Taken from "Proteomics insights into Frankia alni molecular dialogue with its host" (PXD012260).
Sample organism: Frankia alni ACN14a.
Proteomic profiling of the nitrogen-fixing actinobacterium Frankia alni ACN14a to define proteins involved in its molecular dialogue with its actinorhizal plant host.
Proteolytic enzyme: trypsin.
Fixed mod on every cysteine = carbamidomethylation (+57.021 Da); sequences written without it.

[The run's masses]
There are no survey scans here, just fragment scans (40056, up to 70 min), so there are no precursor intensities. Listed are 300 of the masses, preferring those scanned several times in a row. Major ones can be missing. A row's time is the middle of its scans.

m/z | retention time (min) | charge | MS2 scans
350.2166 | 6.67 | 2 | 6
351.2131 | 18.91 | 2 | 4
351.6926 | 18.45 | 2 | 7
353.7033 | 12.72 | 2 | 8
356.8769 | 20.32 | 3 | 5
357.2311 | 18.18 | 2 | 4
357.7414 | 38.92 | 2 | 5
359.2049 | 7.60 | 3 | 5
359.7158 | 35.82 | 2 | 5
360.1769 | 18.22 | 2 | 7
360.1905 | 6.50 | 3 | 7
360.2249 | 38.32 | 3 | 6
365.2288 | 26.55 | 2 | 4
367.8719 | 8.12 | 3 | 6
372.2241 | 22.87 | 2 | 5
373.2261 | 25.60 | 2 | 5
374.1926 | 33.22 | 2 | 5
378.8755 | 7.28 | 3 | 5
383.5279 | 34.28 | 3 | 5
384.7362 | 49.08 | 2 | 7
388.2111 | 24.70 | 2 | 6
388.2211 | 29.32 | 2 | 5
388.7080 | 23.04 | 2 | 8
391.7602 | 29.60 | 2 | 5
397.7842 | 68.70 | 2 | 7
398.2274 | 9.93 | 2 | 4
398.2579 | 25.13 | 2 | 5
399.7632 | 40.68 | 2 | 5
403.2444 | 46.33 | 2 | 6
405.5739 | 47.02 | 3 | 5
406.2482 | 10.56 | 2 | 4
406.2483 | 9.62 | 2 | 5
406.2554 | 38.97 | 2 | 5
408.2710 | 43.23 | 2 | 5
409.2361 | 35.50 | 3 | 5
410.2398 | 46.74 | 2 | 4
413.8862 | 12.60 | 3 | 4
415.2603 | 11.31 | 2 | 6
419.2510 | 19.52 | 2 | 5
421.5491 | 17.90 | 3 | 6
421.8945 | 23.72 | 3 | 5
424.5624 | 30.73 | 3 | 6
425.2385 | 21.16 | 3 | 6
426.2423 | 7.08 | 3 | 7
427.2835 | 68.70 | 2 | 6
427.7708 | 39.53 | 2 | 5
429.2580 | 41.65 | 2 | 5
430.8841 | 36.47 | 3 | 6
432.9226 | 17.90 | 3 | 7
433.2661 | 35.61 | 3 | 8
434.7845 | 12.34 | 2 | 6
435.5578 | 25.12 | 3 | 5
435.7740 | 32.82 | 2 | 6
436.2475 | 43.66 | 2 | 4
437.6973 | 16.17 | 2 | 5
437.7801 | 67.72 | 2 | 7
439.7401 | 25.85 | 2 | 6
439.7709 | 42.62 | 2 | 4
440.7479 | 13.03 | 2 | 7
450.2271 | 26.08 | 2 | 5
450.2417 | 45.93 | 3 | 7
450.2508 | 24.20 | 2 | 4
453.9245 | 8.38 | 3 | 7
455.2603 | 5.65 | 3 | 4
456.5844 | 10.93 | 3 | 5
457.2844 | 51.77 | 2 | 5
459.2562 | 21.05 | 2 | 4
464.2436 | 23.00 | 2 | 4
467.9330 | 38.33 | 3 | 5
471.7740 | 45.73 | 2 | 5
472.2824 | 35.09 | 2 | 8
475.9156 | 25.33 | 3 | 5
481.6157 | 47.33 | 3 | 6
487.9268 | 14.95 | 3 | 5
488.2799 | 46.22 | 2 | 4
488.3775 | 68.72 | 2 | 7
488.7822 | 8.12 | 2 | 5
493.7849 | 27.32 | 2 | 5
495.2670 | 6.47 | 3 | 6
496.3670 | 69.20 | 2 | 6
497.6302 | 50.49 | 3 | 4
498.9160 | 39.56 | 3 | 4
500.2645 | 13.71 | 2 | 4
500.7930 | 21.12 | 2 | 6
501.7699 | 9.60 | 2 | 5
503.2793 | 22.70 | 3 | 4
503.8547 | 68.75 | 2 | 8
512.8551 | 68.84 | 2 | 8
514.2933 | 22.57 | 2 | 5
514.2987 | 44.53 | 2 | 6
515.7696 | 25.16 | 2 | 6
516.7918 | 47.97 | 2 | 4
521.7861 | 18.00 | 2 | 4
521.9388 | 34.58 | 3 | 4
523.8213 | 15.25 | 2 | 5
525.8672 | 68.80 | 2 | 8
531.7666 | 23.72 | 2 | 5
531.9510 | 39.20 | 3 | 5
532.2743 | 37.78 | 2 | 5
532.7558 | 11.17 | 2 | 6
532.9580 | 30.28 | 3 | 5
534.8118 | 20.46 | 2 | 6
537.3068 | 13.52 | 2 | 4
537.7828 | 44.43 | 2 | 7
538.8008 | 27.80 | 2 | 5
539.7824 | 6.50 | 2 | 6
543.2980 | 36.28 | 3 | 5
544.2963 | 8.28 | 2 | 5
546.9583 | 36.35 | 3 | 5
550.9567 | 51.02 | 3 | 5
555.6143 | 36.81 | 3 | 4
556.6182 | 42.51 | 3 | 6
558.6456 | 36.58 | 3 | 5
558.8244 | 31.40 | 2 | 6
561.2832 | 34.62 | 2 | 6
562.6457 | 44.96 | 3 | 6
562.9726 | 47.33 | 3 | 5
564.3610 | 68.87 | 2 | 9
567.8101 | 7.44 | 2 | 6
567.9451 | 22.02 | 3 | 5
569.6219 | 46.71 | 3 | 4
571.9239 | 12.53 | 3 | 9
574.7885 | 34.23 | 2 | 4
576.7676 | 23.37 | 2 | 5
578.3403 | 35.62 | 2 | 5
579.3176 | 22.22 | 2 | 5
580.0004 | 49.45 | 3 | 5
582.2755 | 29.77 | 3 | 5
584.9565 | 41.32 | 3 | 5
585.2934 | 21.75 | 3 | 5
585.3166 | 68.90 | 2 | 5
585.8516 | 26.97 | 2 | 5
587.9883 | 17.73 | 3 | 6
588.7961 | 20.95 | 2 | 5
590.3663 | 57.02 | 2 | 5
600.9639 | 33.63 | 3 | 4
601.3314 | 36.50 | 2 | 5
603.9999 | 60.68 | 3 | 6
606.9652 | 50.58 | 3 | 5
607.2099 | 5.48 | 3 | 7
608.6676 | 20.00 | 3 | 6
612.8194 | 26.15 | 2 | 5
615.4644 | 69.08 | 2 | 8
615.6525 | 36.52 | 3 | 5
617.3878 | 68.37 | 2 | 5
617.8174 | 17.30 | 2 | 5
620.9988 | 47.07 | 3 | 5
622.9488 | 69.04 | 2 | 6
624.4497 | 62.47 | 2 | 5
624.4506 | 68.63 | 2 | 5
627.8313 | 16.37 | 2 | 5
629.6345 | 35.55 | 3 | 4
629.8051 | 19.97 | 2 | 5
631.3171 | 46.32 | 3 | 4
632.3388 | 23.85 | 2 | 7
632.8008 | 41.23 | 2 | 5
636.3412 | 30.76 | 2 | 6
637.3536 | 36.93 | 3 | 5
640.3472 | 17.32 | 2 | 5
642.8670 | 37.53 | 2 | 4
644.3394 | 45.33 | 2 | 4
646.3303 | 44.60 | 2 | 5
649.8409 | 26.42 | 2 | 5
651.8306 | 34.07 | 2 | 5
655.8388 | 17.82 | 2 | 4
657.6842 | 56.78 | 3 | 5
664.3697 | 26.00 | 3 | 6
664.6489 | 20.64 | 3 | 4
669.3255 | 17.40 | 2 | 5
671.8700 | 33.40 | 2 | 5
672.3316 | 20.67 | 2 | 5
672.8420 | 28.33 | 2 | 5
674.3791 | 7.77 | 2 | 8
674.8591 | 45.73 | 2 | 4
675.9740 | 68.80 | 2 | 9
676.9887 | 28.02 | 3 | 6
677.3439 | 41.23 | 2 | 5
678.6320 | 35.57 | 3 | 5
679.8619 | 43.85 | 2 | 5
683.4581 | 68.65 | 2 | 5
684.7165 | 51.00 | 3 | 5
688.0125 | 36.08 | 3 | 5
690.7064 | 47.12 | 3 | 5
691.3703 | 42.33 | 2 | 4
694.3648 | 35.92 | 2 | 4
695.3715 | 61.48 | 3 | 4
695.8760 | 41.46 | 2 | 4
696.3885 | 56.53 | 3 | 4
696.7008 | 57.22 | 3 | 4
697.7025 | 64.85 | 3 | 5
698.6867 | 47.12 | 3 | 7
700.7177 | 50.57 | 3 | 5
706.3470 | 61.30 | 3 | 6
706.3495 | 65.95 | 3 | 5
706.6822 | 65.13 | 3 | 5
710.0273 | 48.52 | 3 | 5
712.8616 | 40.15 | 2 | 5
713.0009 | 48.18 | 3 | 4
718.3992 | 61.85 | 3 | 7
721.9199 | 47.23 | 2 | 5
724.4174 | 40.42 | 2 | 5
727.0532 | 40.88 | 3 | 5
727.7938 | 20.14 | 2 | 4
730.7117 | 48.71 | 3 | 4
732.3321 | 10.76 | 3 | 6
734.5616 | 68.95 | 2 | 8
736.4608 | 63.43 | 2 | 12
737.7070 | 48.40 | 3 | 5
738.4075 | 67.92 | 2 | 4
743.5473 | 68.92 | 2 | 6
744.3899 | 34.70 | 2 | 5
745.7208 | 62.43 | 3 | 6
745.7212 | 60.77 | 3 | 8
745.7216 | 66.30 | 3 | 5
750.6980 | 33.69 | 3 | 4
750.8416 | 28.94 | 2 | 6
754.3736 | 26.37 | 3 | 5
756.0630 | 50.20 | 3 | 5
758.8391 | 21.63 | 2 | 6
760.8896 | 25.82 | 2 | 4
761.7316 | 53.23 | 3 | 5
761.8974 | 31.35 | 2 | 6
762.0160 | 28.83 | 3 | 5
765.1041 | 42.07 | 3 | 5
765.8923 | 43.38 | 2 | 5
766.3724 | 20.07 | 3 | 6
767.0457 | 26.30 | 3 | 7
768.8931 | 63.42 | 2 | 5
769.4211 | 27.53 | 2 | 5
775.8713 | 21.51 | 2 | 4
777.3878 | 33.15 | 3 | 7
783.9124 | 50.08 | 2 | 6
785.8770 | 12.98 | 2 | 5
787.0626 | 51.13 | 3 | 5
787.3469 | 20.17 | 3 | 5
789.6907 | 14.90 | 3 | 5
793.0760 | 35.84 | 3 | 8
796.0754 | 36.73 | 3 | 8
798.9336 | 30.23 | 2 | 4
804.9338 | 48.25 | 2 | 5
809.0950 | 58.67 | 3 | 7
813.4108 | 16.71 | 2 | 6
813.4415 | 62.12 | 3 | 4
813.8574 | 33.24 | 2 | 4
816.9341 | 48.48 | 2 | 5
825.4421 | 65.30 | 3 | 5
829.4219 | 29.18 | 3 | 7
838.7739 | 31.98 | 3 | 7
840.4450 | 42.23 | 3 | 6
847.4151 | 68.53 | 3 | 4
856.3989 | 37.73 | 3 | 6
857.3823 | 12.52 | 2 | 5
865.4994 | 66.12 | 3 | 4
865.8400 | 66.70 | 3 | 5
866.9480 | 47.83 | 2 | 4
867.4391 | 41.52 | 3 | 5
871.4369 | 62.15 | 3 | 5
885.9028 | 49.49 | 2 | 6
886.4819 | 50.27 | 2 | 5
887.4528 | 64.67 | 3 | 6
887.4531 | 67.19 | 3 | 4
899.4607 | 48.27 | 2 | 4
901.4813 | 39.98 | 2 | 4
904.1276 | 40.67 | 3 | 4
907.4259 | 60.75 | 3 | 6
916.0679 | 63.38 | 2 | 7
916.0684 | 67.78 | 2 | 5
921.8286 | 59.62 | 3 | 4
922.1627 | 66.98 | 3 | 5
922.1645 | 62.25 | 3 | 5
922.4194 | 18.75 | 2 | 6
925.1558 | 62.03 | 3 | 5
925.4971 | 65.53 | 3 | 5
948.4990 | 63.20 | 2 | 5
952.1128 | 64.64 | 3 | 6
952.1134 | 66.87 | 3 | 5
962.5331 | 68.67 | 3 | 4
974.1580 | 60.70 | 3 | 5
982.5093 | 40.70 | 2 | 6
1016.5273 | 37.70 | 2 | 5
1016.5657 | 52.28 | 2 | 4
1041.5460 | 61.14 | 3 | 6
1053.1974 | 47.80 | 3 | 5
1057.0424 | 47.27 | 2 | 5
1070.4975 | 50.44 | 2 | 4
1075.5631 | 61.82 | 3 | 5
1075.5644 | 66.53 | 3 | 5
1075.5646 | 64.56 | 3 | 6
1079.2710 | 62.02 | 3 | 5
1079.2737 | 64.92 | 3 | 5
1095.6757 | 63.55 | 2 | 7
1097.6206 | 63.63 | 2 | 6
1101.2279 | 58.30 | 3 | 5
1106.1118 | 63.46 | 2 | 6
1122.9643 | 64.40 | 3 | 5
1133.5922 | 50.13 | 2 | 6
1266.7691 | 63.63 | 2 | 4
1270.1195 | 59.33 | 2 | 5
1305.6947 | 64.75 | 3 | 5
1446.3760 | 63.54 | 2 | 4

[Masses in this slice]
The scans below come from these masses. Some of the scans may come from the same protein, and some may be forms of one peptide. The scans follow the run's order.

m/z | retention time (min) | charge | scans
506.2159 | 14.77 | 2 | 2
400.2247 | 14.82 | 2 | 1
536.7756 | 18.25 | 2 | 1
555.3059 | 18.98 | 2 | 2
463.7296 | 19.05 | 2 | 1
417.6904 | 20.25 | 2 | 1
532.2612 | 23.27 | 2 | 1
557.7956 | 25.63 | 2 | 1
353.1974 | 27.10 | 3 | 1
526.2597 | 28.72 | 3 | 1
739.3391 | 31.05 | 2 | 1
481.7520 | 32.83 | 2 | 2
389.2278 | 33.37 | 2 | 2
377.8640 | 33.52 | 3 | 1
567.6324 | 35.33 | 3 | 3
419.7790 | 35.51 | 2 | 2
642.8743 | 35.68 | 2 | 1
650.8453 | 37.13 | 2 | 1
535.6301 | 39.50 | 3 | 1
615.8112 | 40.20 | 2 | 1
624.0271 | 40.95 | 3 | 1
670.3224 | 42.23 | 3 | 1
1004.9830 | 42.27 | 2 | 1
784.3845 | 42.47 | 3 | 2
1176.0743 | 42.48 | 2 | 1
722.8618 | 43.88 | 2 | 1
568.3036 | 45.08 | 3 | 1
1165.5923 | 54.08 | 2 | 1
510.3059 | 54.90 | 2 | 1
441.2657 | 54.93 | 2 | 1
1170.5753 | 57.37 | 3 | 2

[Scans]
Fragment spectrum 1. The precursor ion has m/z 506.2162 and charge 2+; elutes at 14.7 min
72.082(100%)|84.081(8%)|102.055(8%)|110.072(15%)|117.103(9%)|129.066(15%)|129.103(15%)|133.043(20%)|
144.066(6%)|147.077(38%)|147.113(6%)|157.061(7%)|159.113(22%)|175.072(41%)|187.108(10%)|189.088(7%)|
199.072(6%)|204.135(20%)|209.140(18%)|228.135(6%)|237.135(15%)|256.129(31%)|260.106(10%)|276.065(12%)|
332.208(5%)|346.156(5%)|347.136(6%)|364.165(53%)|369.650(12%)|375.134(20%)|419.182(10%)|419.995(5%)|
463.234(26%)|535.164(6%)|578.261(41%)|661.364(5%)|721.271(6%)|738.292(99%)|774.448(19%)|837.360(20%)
Proposed sequence: no confident match

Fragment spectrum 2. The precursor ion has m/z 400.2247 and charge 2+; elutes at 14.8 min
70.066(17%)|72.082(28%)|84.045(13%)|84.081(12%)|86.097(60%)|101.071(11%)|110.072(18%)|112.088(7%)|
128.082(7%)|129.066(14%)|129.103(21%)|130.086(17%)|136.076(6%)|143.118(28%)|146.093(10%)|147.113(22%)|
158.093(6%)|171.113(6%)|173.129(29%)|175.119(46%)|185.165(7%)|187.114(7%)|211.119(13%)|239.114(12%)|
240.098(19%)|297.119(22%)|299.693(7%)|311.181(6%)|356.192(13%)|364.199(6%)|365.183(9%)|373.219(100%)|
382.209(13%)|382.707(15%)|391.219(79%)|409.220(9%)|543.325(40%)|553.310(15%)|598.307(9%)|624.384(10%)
Proposed sequence: QQGIPTR (prob. 95%)
Peak identities: 70.066 [imm(P)] | 84.045 [imm(Q-17)] | 86.097 [imm(L/I)] | 101.071 [a1] | 112.088 [imm(R-17)] | 143.118 [internal GI-28] | 158.093 [y1-17] | 171.113 [internal GI] | 175.119 [y1] | 239.114 [b2-18] | 240.098 [b2-17] | 297.119 [b3-17] | 356.192 [y3-17] | 373.219 [y3] | 391.219 [precursor-18(2+)] | 409.220 [b4-18] | 543.325 [y5]

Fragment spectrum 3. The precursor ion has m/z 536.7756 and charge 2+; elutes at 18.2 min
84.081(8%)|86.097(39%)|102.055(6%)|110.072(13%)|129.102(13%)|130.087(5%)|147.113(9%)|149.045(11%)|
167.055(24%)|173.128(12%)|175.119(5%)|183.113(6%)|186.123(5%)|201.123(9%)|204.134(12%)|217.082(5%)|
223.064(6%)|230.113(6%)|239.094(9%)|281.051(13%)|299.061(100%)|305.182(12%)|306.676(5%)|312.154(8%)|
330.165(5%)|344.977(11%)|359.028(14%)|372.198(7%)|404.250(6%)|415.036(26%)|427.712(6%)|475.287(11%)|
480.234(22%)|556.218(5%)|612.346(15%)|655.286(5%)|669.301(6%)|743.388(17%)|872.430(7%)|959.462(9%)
Proposed sequence: LSEMHAVTGK (prob. 99%)
Peak identities: 84.081 [imm(K-17)] | 86.097 [imm(L/I)] | 102.055 [imm(E)] | 110.072 [imm(H)] | 129.102 [y1-18] | 130.087 [y1-17] | 147.113 [y1] | 173.128 [a2] | 183.113 [b2-18] | 186.123 [y2-18] | 201.123 [b2] | 204.134 [y2] | 217.082 [internal SE] | 305.182 [y3] | 306.676 [y6(2+)] | 312.154 [b3-18] | 330.165 [b3] | 372.198 [y7(2+)] | 404.250 [y4] | 427.712 [y8-18(2+)] | 475.287 [y5] | 480.234 [y9(2+)] | 612.346 [y6] | 669.301 [b6] | 743.388 [y7] | 872.430 [y8] | 959.462 [y9]

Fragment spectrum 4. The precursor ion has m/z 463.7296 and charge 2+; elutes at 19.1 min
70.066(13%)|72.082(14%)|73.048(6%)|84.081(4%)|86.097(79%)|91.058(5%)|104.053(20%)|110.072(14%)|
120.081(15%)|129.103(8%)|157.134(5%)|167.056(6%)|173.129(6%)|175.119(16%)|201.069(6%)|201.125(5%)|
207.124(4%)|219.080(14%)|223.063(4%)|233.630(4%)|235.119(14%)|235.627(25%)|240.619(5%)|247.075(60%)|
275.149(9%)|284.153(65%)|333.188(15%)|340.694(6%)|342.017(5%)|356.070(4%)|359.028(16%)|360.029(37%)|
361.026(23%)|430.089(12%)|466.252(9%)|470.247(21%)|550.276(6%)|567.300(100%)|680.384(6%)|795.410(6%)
Proposed sequence: MDIPHSAR (prob. 99%)
Peak identities: 70.066 [imm(P)] | 86.097 [imm(L/I)] | 104.053 [imm(M)] | 110.072 [imm(H)] | 175.119 [y1] | 207.124 [internal PH-28] | 219.080 [a2] | 235.119 [internal PH] | 235.627 [y4(2+)] | 247.075 [b2] | 275.149 [y5-18(2+)] | 284.153 [y5(2+)] | 333.188 [y3] | 340.694 [y6(2+)] | 470.247 [y4] | 550.276 [y5-17] | 567.300 [y5] | 680.384 [y6] | 795.410 [y7]

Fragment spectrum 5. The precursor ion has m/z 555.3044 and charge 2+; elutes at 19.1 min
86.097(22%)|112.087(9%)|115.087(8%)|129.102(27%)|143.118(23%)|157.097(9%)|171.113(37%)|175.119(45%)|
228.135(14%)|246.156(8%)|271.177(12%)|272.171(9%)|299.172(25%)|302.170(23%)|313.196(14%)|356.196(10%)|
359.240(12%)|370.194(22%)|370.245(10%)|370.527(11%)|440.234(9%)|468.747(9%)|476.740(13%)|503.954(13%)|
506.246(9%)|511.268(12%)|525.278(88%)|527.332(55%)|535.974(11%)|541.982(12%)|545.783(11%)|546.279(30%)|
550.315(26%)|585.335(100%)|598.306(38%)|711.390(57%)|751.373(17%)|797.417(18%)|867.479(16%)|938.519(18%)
Proposed sequence: GVRPDPEIAR (prob. 99%)
Peak identities: 86.097 [imm(L/I)] | 112.087 [imm(R-17)] | 129.102 [a2] | 157.097 [b2] | 175.119 [y1] | 246.156 [y2] | 313.196 [b3] | 359.240 [y3] | 468.747 [y8-17(2+)] | 525.278 [b5] | 585.335 [y5] | 751.373 [b7] | 797.417 [y7]

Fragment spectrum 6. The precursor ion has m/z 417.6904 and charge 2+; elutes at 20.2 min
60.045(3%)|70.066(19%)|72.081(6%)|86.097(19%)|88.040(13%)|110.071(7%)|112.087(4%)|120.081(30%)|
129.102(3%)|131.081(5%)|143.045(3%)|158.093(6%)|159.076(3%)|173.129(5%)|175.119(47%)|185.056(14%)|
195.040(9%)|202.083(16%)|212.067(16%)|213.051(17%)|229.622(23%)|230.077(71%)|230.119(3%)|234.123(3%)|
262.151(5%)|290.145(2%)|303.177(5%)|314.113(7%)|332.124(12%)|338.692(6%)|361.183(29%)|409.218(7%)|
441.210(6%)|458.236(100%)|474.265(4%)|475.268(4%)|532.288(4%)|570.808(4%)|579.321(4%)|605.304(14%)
Proposed sequence: DNFPADR (prob. 99%)
Peak identities: 70.066 [imm(P)] | 88.040 [a1] | 112.087 [imm(R-17)] | 120.081 [imm(F)] | 158.093 [y1-17] | 175.119 [y1] | 202.083 [a2] | 212.067 [b2-18] | 213.051 [b2-17] | 229.622 [y4(2+)] | 230.077 [b2] | 290.145 [y2] | 361.183 [y3] | 441.210 [y4-17] | 458.236 [y4] | 605.304 [y5]

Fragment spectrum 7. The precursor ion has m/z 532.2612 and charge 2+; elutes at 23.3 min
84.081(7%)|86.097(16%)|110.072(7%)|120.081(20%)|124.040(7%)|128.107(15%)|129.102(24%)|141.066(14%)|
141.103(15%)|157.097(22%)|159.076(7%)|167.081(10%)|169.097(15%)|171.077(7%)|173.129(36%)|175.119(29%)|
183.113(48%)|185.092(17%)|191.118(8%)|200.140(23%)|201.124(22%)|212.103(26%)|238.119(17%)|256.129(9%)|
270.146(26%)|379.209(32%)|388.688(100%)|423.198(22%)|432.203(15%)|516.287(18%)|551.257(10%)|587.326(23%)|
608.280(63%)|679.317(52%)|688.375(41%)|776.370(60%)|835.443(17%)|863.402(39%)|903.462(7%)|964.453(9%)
Proposed sequence: VTSPAGGDGFR (prob. 99%)
Peak identities: 120.081 [imm(F)] | 141.103 [internal PA-28] | 157.097 [internal SP-28] | 167.081 [internal SP-18] | 169.097 [internal PA] | 173.129 [a2] | 175.119 [y1] | 183.113 [b2-18] | 185.092 [internal SP] | 201.124 [b2] | 238.119 [internal SPA-18] | 256.129 [internal SPA] | 270.146 [b3-18] | 379.209 [y3] | 388.688 [y8(2+)] | 423.198 [y9-18(2+)] | 432.203 [y9(2+)] | 551.257 [y5] | 608.280 [y6] | 679.317 [y7] | 776.370 [y8] | 863.402 [y9] | 964.453 [y10]
Likely interfering peptide: GTAFTANQVR (2+), giving 159.076 [b2] | 516.287 [y4] | 587.326 [y5] | 688.375 [y6] | 835.443 [y7]

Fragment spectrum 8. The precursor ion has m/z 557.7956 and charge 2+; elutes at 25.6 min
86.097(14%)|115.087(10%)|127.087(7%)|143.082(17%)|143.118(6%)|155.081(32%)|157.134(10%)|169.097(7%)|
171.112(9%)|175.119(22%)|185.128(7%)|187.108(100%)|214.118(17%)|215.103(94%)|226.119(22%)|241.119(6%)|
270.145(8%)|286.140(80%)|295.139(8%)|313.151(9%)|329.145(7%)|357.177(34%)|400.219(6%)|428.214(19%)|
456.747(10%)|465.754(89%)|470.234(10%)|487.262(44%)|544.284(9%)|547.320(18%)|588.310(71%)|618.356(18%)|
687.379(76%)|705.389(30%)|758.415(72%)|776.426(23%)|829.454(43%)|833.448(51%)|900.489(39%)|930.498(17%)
Proposed sequence: DVAAAVTPNTR (prob. 99%)
Peak identities: 115.087 [internal AA-28] | 143.082 [internal AA] | 143.118 [internal VA-28] | 171.112 [internal VA] | 175.119 [y1] | 187.108 [a2] | 214.118 [internal AAA] | 215.103 [b2] | 286.140 [b3] | 295.139 [internal TPN-18] | 313.151 [internal TPN] | 357.177 [b4] | 400.219 [a5] | 428.214 [b5] | 470.234 [y4-17] | 487.262 [y4] | 588.310 [y5] | 687.379 [y6] | 758.415 [y7] | 829.454 [y8] | 900.489 [y9]
Likely interfering peptide: LAPGASASATLR (2+), giving 185.128 [b2] | 547.320 [y5] | 618.356 [y6] | 705.389 [y7] | 776.426 [y8] | 833.448 [y9] | 930.498 [y10]

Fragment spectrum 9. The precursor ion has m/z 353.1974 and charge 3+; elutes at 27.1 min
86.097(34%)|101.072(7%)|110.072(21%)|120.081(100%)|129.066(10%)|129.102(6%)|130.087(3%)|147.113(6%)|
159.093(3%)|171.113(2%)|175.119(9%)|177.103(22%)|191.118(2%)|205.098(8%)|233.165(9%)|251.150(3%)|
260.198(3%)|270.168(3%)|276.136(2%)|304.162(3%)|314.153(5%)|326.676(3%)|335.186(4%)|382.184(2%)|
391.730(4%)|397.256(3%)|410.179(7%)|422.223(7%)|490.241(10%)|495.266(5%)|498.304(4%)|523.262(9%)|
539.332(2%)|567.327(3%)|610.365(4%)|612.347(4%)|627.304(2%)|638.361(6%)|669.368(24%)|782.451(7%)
Proposed sequence: AGFLGNTHIK (prob. 99%)
Peak identities: 86.097 [imm(L/I)] | 101.072 [a2] | 110.072 [imm(H)] | 120.081 [imm(F)] | 129.066 [b2] | 129.102 [y1-18] | 130.087 [y1-17] | 147.113 [y1] | 171.113 [internal LG] | 177.103 [internal GF-28] | 205.098 [internal GF] | 251.150 [internal HI] | 260.198 [y2] | 276.136 [b3] | 326.676 [y6-17(2+)] | 335.186 [y6(2+)] | 391.730 [y7(2+)] | 397.256 [y3] | 410.179 [internal GNTH] | 498.304 [y4] | 612.347 [y5] | 669.368 [y6] | 782.451 [y7]

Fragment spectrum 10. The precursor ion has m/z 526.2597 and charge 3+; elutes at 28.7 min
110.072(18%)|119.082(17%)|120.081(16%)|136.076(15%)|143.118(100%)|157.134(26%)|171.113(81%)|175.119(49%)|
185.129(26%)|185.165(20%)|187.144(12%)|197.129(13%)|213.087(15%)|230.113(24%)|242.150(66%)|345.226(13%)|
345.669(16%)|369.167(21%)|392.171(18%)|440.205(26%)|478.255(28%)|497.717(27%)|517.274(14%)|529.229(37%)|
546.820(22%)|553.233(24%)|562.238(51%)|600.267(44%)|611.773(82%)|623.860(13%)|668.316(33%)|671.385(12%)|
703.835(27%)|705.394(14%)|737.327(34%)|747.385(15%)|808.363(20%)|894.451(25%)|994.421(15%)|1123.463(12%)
Proposed sequence: GLALVEDAAHAHGCR (prob. 99%)
Peak identities: 110.072 [imm(H)] | 143.118 [a2] | 157.134 [internal LA-28] | 171.113 [b2] | 175.119 [y1] | 185.129 [internal LA] | 242.150 [b3] | 369.167 [y6(2+)] | 392.171 [y3] | 440.205 [y8(2+)] | 497.717 [y9(2+)] | 529.229 [y4] | 553.233 [y10-18(2+)] | 562.238 [y10(2+)] | 600.267 [y5] | 611.773 [y11(2+)] | 668.316 [y12(2+)] | 703.835 [y13(2+)] | 737.327 [y6] | 808.363 [y7] | 994.421 [y9] | 1123.463 [y10]

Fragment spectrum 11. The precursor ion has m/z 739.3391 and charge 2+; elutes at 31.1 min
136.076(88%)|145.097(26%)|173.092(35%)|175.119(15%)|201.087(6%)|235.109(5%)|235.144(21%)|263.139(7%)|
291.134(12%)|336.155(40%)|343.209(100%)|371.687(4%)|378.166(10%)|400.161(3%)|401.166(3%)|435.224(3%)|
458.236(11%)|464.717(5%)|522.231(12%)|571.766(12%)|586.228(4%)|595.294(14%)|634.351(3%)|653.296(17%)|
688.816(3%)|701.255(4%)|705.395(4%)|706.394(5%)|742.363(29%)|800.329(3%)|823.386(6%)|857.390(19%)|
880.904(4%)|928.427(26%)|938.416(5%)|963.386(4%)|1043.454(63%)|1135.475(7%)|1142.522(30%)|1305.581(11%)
Proposed sequence: TAYVDADFHDPAR (prob. 99%)
Peak identities: 136.076 [imm(Y)] | 145.097 [a2] | 173.092 [b2] | 175.119 [y1] | 235.109 [internal AY] | 235.144 [internal YV-28] | 263.139 [internal YV] | 336.155 [b3] | 343.209 [y3] | 371.687 [y6(2+)] | 378.166 [internal YVD] | 400.161 [internal DFH] | 401.166 [internal VDAD] | 435.224 [b4] | 458.236 [y4] | 464.717 [y8(2+)] | 522.231 [y9(2+)] | 571.766 [y10(2+)] | 595.294 [y5] | 653.296 [y11(2+)] | 688.816 [y12(2+)] | 742.363 [y6] | 857.390 [y7] | 928.427 [y8] | 1043.454 [y9] | 1135.475 [b10] | 1142.522 [y10] | 1305.581 [y11]

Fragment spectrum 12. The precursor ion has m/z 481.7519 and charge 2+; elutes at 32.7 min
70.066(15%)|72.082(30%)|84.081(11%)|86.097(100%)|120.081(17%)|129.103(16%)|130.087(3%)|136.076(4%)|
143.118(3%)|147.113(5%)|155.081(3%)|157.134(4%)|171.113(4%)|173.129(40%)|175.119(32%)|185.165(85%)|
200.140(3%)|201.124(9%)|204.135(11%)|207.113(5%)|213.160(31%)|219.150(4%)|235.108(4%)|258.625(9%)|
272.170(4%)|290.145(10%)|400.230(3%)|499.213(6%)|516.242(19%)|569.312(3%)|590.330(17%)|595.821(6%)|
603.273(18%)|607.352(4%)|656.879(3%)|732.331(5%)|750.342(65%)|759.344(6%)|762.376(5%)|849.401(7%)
Proposed sequence: IVFSPEDR (prob. 99%)
Peak identities: 70.066 [imm(P)] | 72.082 [imm(V)] | 86.097 [imm(L/I)] | 120.081 [imm(F)] | 175.119 [y1] | 185.165 [a2] | 207.113 [internal FS-28] | 213.160 [b2] | 235.108 [internal FS] | 258.625 [y4(2+)] | 290.145 [y2] | 499.213 [y4-17] | 516.242 [y4] | 603.273 [y5] | 732.331 [y6-18] | 750.342 [y6]

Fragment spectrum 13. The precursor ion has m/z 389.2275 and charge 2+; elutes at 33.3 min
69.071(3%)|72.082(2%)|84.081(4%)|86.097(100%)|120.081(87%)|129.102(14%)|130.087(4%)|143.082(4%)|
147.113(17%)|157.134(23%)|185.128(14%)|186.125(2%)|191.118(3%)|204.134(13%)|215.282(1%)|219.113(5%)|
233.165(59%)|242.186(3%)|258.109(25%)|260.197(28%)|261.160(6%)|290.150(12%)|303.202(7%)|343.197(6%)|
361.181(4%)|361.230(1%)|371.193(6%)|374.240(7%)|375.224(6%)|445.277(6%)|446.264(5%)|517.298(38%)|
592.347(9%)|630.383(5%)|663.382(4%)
Proposed sequence: FIAADLK (prob. 99%)
Peak identities: 84.081 [imm(K-17)] | 86.097 [imm(L/I)] | 120.081 [imm(F)] | 129.102 [y1-18] | 130.087 [y1-17] | 143.082 [internal AA] | 147.113 [y1] | 233.165 [a2] | 242.186 [y2-18] | 258.109 [internal AAD] | 260.197 [y2] | 261.160 [b2] | 371.193 [internal IAAD] | 375.224 [y3] | 446.264 [y4] | 517.298 [y5] | 630.383 [y6]
Likely interfering peptide: IAFAAVGK (2+), giving 185.128 [b2] | 204.134 [y2] | 303.202 [y3] | 374.240 [y4] | 445.277 [y5] | 592.347 [y6] | 663.382 [y7]

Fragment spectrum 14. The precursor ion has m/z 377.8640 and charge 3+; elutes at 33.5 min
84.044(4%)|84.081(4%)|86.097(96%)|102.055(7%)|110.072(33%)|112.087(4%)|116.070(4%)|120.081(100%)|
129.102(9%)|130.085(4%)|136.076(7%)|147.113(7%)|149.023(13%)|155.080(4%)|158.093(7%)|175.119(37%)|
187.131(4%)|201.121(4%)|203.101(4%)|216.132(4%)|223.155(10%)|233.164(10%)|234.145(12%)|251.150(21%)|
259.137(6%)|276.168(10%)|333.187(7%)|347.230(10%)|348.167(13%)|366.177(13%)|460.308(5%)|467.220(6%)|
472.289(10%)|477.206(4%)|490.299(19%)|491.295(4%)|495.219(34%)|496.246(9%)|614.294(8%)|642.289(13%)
Proposed sequence: HLDEFLTTR (prob. 99%)
Peak identities: 84.044 [imm(E-18)] | 86.097 [imm(L/I)] | 102.055 [imm(E)] | 110.072 [imm(H)] | 112.087 [imm(R-17)] | 120.081 [imm(F)] | 158.093 [y1-17] | 175.119 [y1] | 203.101 [internal TT] | 223.155 [a2] | 251.150 [b2] | 259.137 [y2-17] | 276.168 [y2] | 348.167 [b3-18] | 366.177 [b3] | 472.289 [y4-18] | 477.206 [b4-18] | 490.299 [y4] | 495.219 [b4] | 614.294 [a5] | 642.289 [b5]

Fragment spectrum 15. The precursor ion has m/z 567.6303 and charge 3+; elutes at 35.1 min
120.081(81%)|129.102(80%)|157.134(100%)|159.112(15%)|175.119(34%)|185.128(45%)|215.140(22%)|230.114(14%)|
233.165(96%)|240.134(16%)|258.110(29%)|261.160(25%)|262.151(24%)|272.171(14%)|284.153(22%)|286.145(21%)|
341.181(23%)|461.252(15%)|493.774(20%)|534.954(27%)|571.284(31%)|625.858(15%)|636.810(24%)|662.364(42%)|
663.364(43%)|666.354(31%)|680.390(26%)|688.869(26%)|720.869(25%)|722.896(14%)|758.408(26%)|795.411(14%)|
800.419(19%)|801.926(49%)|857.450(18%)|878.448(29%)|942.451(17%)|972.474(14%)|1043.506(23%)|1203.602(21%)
Compared with scan 4, this peptide measures about 774.42 Da heavier. The peaks in common include scan 4's y1, y5(2+), y6 and y7.
Proposed sequence: FIAADLKM[Oxidation]DIPHSAR (prob. 90%)
Peak identities: 120.081 [imm(F)] | 175.119 [y1] | 233.165 [a2] | 258.110 [internal AAD] | 261.160 [b2] | 284.153 [y5(2+)] | 663.364 [y6-17] | 680.390 [y6] | 688.869 [y13-64(2+)] | 720.869 [y13(2+)] | 795.411 [y7] | 878.448 [y8-64] | 942.451 [y8]

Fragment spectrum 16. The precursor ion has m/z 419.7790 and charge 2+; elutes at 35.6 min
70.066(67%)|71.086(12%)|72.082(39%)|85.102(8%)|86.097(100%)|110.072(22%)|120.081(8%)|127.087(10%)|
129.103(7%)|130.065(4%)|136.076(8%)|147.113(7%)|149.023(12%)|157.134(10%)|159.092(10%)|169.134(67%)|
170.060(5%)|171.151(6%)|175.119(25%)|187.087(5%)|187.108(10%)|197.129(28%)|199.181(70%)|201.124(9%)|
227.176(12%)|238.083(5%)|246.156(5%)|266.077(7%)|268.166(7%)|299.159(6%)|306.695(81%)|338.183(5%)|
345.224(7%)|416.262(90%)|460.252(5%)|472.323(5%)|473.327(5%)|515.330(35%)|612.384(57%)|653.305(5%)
Proposed sequence: LIPVAVAR (prob. 99%)
Peak identities: 70.066 [imm(P)] | 72.082 [imm(V)] | 86.097 [imm(L/I)] | 169.134 [internal PV-28] | 175.119 [y1] | 197.129 [internal PV] | 199.181 [a2] | 227.176 [b2] | 246.156 [y2] | 268.166 [internal PVA] | 306.695 [y6(2+)] | 345.224 [y3] | 416.262 [y4] | 515.330 [y5] | 612.384 [y6]

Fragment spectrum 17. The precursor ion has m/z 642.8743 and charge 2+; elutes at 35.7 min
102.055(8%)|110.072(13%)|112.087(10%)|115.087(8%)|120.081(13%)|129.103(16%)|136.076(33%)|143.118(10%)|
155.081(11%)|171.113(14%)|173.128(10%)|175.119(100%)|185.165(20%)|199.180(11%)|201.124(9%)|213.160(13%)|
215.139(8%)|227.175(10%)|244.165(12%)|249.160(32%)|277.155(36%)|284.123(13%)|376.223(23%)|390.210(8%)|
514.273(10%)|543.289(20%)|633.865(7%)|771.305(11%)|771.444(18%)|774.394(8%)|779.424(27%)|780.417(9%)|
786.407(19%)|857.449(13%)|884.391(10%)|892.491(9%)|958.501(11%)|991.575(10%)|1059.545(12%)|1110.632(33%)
Proposed sequence: YIVLPRPGVDR (prob. 75%); alternatively something else (prob. 25%)
Peak identities: 112.087 [imm(R-17)] | 136.076 [imm(Y)] | 155.081 [internal PG] | 175.119 [y1] | 185.165 [internal IV-28] | 213.160 [internal IV] | 249.160 [a2] | 277.155 [b2] | 376.223 [b3] | 390.210 [y7-17(2+)] | 543.289 [y5] | 633.865 [precursor-18(2+)] | 991.575 [y9-17] | 1110.632 [b10]
Likely interfering peptide: ILTTAGASPDALR (2+), giving 227.175 [b2] | 786.407 [y8] | 857.449 [y9] | 958.501 [y10] | 1059.545 [y11]

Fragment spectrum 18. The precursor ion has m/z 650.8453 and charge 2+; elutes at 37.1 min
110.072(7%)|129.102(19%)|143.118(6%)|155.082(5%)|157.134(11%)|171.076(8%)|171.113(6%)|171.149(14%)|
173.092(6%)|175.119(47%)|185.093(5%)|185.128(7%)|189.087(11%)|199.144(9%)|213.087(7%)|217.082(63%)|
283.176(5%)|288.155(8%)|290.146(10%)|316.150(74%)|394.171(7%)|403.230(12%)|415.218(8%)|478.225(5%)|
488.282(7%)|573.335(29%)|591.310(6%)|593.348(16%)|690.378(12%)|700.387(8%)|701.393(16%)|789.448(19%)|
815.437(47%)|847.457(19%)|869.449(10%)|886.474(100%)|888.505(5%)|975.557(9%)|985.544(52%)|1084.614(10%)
Proposed sequence: TDVVANQGLLDR (prob. 99%)
Peak identities: 143.118 [internal VA-28] | 171.113 [internal VA] | 171.149 [internal VV-28] | 175.119 [y1] | 189.087 [a2] | 199.144 [internal VV] | 217.082 [b2] | 288.155 [a3] | 290.146 [y2] | 316.150 [b3] | 403.230 [y3] | 415.218 [b4] | 573.335 [y5] | 701.393 [y6] | 815.437 [y7] | 869.449 [y8-17] | 886.474 [y8] | 985.544 [y9] | 1084.614 [y10]

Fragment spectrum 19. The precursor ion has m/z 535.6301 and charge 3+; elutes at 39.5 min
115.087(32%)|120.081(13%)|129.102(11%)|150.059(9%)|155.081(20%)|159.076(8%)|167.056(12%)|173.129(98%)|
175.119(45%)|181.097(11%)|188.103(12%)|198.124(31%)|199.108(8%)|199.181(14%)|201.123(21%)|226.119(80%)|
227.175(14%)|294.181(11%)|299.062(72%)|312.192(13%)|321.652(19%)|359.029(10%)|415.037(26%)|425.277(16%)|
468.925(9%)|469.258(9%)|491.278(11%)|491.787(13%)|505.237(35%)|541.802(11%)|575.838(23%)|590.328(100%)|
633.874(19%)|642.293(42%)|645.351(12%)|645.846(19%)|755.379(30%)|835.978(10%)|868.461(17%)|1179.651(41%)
Proposed sequence: TVPQPTLLLHGSADR (prob. 99%)
Peak identities: 159.076 [internal SA] | 173.129 [a2] | 175.119 [y1] | 181.097 [y3(2+)] | 198.124 [internal PQ-28] | 199.108 [internal PT] | 199.181 [internal LL-28] | 201.123 [b2] | 226.119 [internal PQ] | 227.175 [internal LL] | 294.181 [internal PTL-18] | 312.192 [internal PTL] | 321.652 [y6(2+)] | 425.277 [internal PTLL] | 468.925 [y13(3+)] | 469.258 [y13(3+) 13C] | 491.278 [y9(2+)] | 505.237 [y5] | 541.802 [y10(2+)] | 590.328 [y11(2+)] | 642.293 [y6] | 645.351 [y12-18(2+)] | 645.846 [y12-17(2+)] | 755.379 [y7] | 868.461 [y8] | 1179.651 [y11]

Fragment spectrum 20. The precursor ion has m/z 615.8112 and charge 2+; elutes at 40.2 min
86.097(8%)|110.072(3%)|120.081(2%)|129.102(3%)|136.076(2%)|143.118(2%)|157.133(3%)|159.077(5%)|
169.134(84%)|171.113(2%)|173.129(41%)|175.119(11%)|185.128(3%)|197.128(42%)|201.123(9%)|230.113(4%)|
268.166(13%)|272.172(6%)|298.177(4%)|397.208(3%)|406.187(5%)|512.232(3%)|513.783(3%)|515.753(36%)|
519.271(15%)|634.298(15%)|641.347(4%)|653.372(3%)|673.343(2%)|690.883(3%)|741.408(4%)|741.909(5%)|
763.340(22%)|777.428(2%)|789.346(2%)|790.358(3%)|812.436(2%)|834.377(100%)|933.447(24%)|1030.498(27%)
Proposed sequence: SLPVAEDLCAR (prob. 99%)
Peak identities: 86.097 [imm(L/I)] | 143.118 [internal VA-28] | 169.134 [internal PV-28] | 171.113 [internal VA] | 173.129 [a2] | 175.119 [y1] | 197.128 [internal PV] | 201.123 [b2] | 268.166 [internal PVA] | 298.177 [b3] | 397.208 [internal PVAE] | 406.187 [y3] | 512.232 [internal PVAED] | 515.753 [y9(2+)] | 519.271 [y4] | 634.298 [y5] | 763.340 [y6] | 834.377 [y7] | 933.447 [y8] | 1030.498 [y9]

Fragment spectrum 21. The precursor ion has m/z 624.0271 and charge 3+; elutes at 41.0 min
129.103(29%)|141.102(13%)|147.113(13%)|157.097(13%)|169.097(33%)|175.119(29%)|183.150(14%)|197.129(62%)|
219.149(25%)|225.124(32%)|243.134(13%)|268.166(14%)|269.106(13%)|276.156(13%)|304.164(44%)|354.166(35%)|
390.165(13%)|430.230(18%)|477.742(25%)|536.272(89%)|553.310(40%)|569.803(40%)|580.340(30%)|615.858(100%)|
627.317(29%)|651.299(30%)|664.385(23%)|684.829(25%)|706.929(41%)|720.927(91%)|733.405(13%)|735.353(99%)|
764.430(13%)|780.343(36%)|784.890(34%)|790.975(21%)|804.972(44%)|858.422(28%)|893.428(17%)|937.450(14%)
Proposed sequence: ARRPASPAAPALAPLPAVGS (prob. 90%)
Peak identities: 268.166 [internal PAV] | 430.230 [y5] | 580.340 [b12(2+)] | 615.858 [b13(2+)] | 664.385 [b14(2+)] | 720.927 [b15(2+)] | 804.972 [b17(2+)]

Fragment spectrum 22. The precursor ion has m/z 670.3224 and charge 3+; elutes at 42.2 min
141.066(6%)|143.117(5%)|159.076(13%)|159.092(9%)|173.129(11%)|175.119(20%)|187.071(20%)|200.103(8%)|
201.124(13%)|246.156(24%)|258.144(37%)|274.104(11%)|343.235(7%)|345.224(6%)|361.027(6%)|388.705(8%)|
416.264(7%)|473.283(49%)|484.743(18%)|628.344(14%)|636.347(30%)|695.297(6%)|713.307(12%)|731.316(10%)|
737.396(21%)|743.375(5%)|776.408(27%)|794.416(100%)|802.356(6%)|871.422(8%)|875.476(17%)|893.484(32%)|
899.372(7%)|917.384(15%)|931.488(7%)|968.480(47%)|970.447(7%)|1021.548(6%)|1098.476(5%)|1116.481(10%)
Proposed sequence: ADGTTDGLADAQVGTYGAVAR (prob. 99%)
Peak identities: 159.076 [a2] | 175.119 [y1] | 187.071 [b2] | 200.103 [internal AQ] | 246.156 [y2] | 258.144 [internal VGT] | 274.104 [internal DGT] | 345.224 [y3] | 388.705 [y8-18(2+)] | 416.264 [y4] | 473.283 [y5] | 636.347 [y6] | 713.307 [b8-18] | 731.316 [b8] | 737.396 [y7] | 776.408 [y8-18] | 794.416 [y8] | 802.356 [b9] | 875.476 [y9-18] | 893.484 [y9] | 899.372 [b10-18] | 917.384 [b10] | 1021.548 [y10] | 1098.476 [b12-18] | 1116.481 [b12]

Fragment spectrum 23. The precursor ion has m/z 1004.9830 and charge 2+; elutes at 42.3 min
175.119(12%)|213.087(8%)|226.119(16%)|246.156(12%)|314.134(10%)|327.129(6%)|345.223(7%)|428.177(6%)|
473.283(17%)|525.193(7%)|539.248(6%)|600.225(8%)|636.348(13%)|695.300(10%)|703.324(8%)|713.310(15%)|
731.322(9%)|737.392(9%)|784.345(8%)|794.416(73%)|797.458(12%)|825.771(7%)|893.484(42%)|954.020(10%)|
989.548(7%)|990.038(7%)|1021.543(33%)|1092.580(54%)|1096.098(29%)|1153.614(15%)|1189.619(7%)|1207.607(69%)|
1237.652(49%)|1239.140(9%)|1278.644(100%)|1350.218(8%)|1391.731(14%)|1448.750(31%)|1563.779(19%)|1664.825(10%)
The same neutral mass as scan 22, at another charge and at about the same time. Recurring here: that scan's y2, y3, y5, y6, y7, y8, y9 and y10.
Proposed sequence: ADGTTDGLADAQVGTYGAVAR (prob. 99%)
Peak identities: 175.119 [y1] | 246.156 [y2] | 327.129 [b4-18] | 345.223 [y3] | 428.177 [b5-18] | 473.283 [y5] | 600.225 [b7-18] | 636.348 [y6] | 703.324 [a8] | 713.310 [b8-18] | 731.322 [b8] | 737.392 [y7] | 784.345 [b9-18] | 794.416 [y8] | 893.484 [y9] | 1021.543 [y10] | 1092.580 [y11] | 1207.607 [y12] | 1278.644 [y13] | 1391.731 [y14] | 1448.750 [y15] | 1563.779 [y16] | 1664.825 [y17]

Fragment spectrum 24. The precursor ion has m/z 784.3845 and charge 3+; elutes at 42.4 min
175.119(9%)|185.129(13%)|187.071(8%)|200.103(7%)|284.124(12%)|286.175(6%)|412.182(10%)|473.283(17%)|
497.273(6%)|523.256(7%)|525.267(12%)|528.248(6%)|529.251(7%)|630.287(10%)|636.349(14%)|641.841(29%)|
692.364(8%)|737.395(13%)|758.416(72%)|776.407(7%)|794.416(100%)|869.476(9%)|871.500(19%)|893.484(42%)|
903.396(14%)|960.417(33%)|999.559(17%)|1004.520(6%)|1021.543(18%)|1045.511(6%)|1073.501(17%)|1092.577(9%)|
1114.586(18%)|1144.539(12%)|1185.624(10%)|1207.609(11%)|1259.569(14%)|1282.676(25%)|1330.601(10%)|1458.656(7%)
Compared with scan 23, this peptide measures about 342.18 Da heavier. Shared peaks include scan 23's y5, y6, y7, y8, y9, y10, y11 and y12. Moved by the same mass: that scan's b8 to 1073.501 (b10 here).
Proposed sequence: WRADGTTDGLADAQVGTYGAVAR (prob. 99%)
Peak identities: 175.119 [y1] | 187.071 [internal AD] | 200.103 [internal AQ] | 473.283 [y5] | 528.248 [b10-18(2+)] | 529.251 [b4] | 630.287 [b12(2+)] | 636.349 [y6] | 737.395 [y7] | 776.407 [y8-18] | 794.416 [y8] | 893.484 [y9] | 903.396 [b8] | 960.417 [b9] | 1004.520 [y10-17] | 1021.543 [y10] | 1045.511 [a10] | 1073.501 [b10] | 1092.577 [y11] | 1144.539 [b11] | 1207.609 [y12] | 1259.569 [b12] | 1330.601 [b13] | 1458.656 [b14]
Likely interfering peptide: ALTPADGALPQVTASR (2+), giving 185.129 [b2] | 286.175 [b3] | 758.416 [y7] | 871.500 [y8] | 999.559 [y10] | 1114.586 [y11] | 1185.624 [y12] | 1282.676 [y13]

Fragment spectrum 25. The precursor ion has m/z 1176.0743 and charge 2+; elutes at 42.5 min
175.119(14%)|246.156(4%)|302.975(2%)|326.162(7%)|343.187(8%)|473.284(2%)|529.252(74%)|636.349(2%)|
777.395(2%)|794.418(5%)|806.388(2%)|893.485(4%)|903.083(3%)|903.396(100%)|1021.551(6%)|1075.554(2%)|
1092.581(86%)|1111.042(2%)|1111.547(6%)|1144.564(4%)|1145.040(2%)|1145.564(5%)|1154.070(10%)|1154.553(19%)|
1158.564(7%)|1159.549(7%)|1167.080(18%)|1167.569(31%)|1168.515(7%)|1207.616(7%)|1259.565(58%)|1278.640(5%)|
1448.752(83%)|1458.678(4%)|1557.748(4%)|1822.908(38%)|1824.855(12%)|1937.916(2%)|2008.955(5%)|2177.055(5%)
The same neutral mass as scan 24, at another charge and at about the same time. The peaks in common include that scan's y1, y5, y6, y8, y9, y10, y11 and y12.
Proposed sequence: WRADGTTDGLADAQVGTYGAVAR (prob. 99%)
Peak identities: 175.119 [y1] | 246.156 [y2] | 326.162 [b2-17] | 343.187 [b2] | 473.284 [y5] | 529.252 [b4] | 636.349 [y6] | 777.395 [y8-17] | 794.418 [y8] | 893.485 [y9] | 903.396 [b8] | 1021.551 [y10] | 1075.554 [y11-17] | 1092.581 [y11] | 1167.080 [precursor-18(2+)] | 1167.569 [precursor-17(2+)] | 1207.616 [y12] | 1259.565 [b12] | 1278.640 [y13] | 1448.752 [y15] | 1458.678 [b14] | 1557.748 [b15] | 1822.908 [y19] | 1937.916 [y20] | 2008.955 [y21] | 2177.055 [b22]

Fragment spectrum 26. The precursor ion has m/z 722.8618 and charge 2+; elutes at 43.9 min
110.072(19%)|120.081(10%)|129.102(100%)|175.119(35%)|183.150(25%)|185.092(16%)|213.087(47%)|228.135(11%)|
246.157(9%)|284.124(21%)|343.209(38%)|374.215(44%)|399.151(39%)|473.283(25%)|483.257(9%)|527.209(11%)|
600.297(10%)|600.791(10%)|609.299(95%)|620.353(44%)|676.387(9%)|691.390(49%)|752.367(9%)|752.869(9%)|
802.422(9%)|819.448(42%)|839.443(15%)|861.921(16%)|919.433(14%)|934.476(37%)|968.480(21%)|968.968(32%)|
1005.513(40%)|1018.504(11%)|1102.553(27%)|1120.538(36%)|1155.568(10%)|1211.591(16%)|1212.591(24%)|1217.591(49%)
Proposed sequence: GGLPDADQAFVGAAR (prob. 99%)
Peak identities: 120.081 [imm(F)] | 175.119 [y1] | 185.092 [internal PD-28] | 213.087 [internal PD] | 228.135 [b3] | 246.157 [y2] | 284.124 [internal PDA] | 374.215 [y4] | 399.151 [internal PDAD] | 473.283 [y5] | 527.209 [internal PDADQ] | 600.297 [y12-18(2+)] | 600.791 [y12-17(2+)] | 609.299 [y12(2+)] | 620.353 [y6] | 691.390 [y7] | 802.422 [y8-17] | 819.448 [y8] | 934.476 [y9] | 1005.513 [y10] | 1120.538 [y11] | 1217.591 [y12]

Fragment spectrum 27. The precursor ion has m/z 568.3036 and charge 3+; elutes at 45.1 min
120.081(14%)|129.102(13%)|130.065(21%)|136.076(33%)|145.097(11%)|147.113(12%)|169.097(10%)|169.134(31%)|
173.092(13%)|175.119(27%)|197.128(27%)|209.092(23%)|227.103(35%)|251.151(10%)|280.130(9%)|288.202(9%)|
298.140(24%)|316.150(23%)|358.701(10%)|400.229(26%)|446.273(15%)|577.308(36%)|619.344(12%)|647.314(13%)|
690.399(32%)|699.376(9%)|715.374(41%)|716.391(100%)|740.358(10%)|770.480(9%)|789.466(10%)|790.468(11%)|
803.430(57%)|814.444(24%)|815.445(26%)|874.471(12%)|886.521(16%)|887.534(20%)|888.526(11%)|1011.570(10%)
Proposed sequence: unassigned
A peptide near this m/z would explain some peaks: LRQTSEVPVIMLTGR (3+), giving 175.119 [y1] | 446.273 [y4] | 690.399 [y6] | 715.374 [b6] | 789.466 [y7] | 814.444 [b7] | 886.521 [y8]

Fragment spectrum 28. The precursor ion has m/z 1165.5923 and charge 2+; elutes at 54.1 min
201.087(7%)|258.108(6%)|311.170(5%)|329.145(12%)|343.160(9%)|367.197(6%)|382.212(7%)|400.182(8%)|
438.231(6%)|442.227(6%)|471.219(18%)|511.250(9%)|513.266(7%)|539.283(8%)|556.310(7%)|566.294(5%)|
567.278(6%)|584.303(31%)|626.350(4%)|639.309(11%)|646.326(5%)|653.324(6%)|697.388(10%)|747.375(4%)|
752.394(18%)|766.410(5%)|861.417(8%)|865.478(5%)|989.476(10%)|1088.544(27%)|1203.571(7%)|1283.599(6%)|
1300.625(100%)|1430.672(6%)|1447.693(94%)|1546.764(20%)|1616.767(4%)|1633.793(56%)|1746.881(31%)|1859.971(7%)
Proposed sequence: AAAEQIISVFPDVQNTTQQNR (prob. 99%)
Peak identities: 201.087 [internal AE] | 258.108 [internal EQ] | 329.145 [internal AEQ] | 343.160 [b4] | 400.182 [internal AAEQ] | 442.227 [internal AEQI] | 471.219 [b5] | 556.310 [a6] | 566.294 [b6-18] | 567.278 [b6-17] | 584.303 [b6] | 646.326 [y5] | 697.388 [b7] | 747.375 [y6] | 766.410 [b8-18] | 861.417 [y7] | 865.478 [b9-18] | 989.476 [y8] | 1088.544 [y9] | 1203.571 [y10] | 1283.599 [y11-17] | 1300.625 [y11] | 1430.672 [y12-17] | 1447.693 [y12] | 1546.764 [y13] | 1616.767 [y14-17] | 1633.793 [y14] | 1746.881 [y15] | 1859.971 [y16]

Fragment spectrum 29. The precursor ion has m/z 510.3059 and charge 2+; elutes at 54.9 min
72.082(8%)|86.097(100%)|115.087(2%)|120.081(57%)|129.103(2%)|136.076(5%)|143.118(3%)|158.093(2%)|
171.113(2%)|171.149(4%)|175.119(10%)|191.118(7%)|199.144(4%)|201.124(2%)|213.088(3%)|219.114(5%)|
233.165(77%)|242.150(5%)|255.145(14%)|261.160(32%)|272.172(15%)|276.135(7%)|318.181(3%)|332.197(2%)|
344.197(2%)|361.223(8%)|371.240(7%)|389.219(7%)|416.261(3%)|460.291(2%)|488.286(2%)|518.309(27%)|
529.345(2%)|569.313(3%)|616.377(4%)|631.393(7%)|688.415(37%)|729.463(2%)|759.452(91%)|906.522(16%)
Proposed sequence: IFAGLFVPR (prob. 99%)
Peak identities: 72.082 [imm(V)] | 86.097 [imm(L/I)] | 120.081 [imm(F)] | 143.118 [internal GL-28] | 158.093 [y1-17] | 171.113 [internal GL] | 175.119 [y1] | 191.118 [internal FA-28] | 219.114 [internal FA] | 233.165 [a2] | 242.150 [internal AGL] | 255.145 [y2-17] | 261.160 [b2] | 272.172 [y2] | 276.135 [internal FAG] | 318.181 [internal GLF] | 332.197 [b3] | 344.197 [internal FVP] | 361.223 [a4] | 371.240 [y3] | 389.219 [b4] | 518.309 [y4] | 631.393 [y5] | 688.415 [y6] | 759.452 [y7] | 906.522 [y8]

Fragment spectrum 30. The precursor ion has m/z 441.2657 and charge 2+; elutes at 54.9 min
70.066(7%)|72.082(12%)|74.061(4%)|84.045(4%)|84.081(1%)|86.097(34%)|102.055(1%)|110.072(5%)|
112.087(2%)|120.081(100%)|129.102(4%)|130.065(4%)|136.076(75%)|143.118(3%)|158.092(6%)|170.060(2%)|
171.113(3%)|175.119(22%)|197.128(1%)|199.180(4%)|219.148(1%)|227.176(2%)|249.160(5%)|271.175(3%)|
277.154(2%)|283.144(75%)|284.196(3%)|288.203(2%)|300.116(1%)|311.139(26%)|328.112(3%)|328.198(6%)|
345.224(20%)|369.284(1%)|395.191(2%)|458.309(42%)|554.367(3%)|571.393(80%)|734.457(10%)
Proposed sequence: FYLLGLR (prob. 99%)
Peak identities: 86.097 [imm(L/I)] | 112.087 [imm(R-17)] | 120.081 [imm(F)] | 136.076 [imm(Y)] | 143.118 [internal LG-28] | 158.092 [y1-17] | 171.113 [internal LG] | 175.119 [y1] | 199.180 [internal LL-28] | 227.176 [internal LL] | 249.160 [internal YL-28] | 271.175 [y2-17] | 277.154 [internal YL] | 283.144 [a2] | 284.196 [internal LLG] | 288.203 [y2] | 311.139 [b2] | 328.198 [y3-17] | 345.224 [y3] | 458.309 [y4] | 554.367 [y5-17] | 571.393 [y5] | 734.457 [y6]

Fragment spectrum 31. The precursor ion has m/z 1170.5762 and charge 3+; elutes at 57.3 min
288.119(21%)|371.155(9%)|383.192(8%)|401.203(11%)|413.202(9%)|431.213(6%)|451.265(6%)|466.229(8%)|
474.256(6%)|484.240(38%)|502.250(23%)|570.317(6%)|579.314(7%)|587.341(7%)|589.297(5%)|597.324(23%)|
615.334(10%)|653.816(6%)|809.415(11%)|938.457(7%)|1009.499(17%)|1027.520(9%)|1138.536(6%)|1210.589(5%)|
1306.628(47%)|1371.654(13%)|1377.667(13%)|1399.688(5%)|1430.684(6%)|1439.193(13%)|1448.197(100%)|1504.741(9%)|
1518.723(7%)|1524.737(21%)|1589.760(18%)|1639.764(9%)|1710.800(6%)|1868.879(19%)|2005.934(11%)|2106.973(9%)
Proposed sequence: TLTDALPSGSFLSLTHGTADFAPAEAESAAEIYR (prob. 99%)
Peak identities: 288.119 [internal TDA] | 401.203 [internal LTDA] | 413.202 [b4-18] | 431.213 [b4] | 451.265 [y3] | 474.256 [a5] | 484.240 [b5-18] | 502.250 [b5] | 587.341 [a6] | 589.297 [internal PSGSFL] | 597.324 [b6-18] | 615.334 [b6] | 653.816 [y12(2+)] | 809.415 [y7] | 938.457 [y8] | 1009.499 [y9] | 1138.536 [y10] | 1210.589 [y23(2+)] | 1306.628 [y12] | 1377.667 [y13] | 1439.193 [y28-18(2+)] | 1448.197 [y28(2+)] | 1504.741 [y29(2+)] | 1524.737 [y14] | 1639.764 [y15] | 1710.800 [y16] | 1868.879 [y18] | 2005.934 [y19] | 2106.973 [y20]

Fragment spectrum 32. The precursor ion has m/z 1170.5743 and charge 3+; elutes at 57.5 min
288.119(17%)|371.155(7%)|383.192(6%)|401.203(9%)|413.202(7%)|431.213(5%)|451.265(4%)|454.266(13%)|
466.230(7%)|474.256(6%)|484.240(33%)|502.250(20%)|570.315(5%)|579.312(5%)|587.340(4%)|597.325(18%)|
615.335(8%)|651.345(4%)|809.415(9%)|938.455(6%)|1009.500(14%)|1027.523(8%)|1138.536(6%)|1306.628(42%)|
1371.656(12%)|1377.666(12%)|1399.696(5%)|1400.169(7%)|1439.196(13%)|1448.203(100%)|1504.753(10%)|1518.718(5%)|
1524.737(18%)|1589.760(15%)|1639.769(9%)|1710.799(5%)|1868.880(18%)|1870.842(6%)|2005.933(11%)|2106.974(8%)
The same precursor as scan 31 and at about the same time. Recurring here: that scan's y14, y15, y16, y18, y19, y20, y28(2+) and y29(2+).
Proposed sequence: TLTDALPSGSFLSLTHGTADFAPAEAESAAEIYR (prob. 99%)
Peak identities: 288.119 [internal TDA] | 401.203 [internal LTDA] | 413.202 [b4-18] | 431.213 [b4] | 451.265 [y3] | 474.256 [a5] | 484.240 [b5-18] | 502.250 [b5] | 587.340 [a6] | 597.325 [b6-18] | 615.335 [b6] | 651.345 [y5] | 809.415 [y7] | 938.455 [y8] | 1009.500 [y9] | 1138.536 [y10] | 1306.628 [y12] | 1377.666 [y13] | 1439.196 [y28-18(2+)] | 1448.203 [y28(2+)] | 1504.753 [y29(2+)] | 1524.737 [y14] | 1639.769 [y15] | 1710.799 [y16] | 1868.880 [y18] | 2005.933 [y19] | 2106.974 [y20]

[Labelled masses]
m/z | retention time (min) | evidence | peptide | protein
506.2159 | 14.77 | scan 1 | unassigned | -
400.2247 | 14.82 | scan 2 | QQGIPTR | Methyltransferase (Q0RIJ1)
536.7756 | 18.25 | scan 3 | LSEMHAVTGK | Aminotransferase (Q0RTB9)
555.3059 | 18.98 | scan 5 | GVRPDPEIAR | Hydrolase (Q0RHH9)
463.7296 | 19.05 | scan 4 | MDIPHSAR | Methyltransferase (Q0RIJ1)
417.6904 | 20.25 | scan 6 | DNFPADR | Methyltransferase (Q0RIJ1)
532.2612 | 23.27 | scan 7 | VTSPAGGDGFR | Hydrolase (Q0RHH9)
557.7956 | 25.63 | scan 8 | DVAAAVTPNTR | Aminotransferase (Q0RTB9)
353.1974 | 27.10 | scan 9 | AGFLGNTHIK | Aminotransferase (Q0RTB9)
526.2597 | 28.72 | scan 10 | GLALVEDAAHAHGCR | Aminotransferase (Q0RTB9)
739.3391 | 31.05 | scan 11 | TAYVDADFHDPAR | Methyltransferase (Q0RIJ1)
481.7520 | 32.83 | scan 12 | IVFSPEDR | Aminotransferase (Q0RTB9)
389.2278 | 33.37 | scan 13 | FIAADLK | Methyltransferase (Q0RIJ1)
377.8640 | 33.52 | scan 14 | HLDEFLTTR | Aminotransferase (Q0RTB9)
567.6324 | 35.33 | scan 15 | FIAADLKM[Oxidation]DIPHSAR | Methyltransferase (Q0RIJ1)
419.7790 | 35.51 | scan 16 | LIPVAVAR | Hydrolase (Q0RHH9)
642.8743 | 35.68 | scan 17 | YIVLPRPGVDR (uncertain) | Aminotransferase (Q0RTB9), if the peptide is right
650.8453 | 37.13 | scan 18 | TDVVANQGLLDR | Hydrolase (Q0RHH9)
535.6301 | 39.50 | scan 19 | TVPQPTLLLHGSADR | Hydrolase (Q0RHH9)
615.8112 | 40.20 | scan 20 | SLPVAEDLCAR | Aminotransferase (Q0RTB9)
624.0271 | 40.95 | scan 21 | ARRPASPAAPALAPLPAVGS | Hydrolase (Q0RHH9)
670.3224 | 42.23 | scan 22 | ADGTTDGLADAQVGTYGAVAR | Methyltransferase (Q0RIJ1)
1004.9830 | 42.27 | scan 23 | ADGTTDGLADAQVGTYGAVAR | Methyltransferase (Q0RIJ1)
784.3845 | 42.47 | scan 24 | WRADGTTDGLADAQVGTYGAVAR | Methyltransferase (Q0RIJ1)
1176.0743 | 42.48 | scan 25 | WRADGTTDGLADAQVGTYGAVAR | Methyltransferase (Q0RIJ1)
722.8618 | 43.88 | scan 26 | GGLPDADQAFVGAAR | Hydrolase (Q0RHH9)
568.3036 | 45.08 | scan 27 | unassigned | -
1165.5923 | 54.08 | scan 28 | AAAEQIISVFPDVQNTTQQNR | Methyltransferase (Q0RIJ1)
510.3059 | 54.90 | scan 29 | IFAGLFVPR | Hydrolase (Q0RHH9)
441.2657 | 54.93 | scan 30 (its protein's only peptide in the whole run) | FYLLGLR | Transcriptional regulator (Q0RLZ6) (rests on one peptide)
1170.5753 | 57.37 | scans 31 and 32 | TLTDALPSGSFLSLTHGTADFAPAEAESAAEIYR | Methyltransferase (Q0RIJ1)

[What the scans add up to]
- Scans 2, 4, 6, 11, 13, 15, 22, 23, 24, 25, 28, 31 and 32: 10 peptides of Methyltransferase (FRAAL4035, Q0RIJ1). These scans cover residues 21-35, 45-72, 142-154, 194-234 and 261-283 of its 285 residues.
- Scans 3, 8, 9, 10, 12, 14 and 20: 7 peptides of Aminotransferase (FRAAL0507, Q0RTB9). These scans cover residues 8-15, 114-124, 150-164, 215-224, 231-240, 245-253 and 333-343 of its 376 residues. Scan 17 may belong here too.
- Scans 5, 7, 16, 18, 19, 21, 26 and 29: 8 peptides of Hydrolase (FRAAL4405, Q0RHH9). These scans cover residues 33-43, 111-122, 170-188, 237-251, 269-291 and 339-358 of its 358 residues.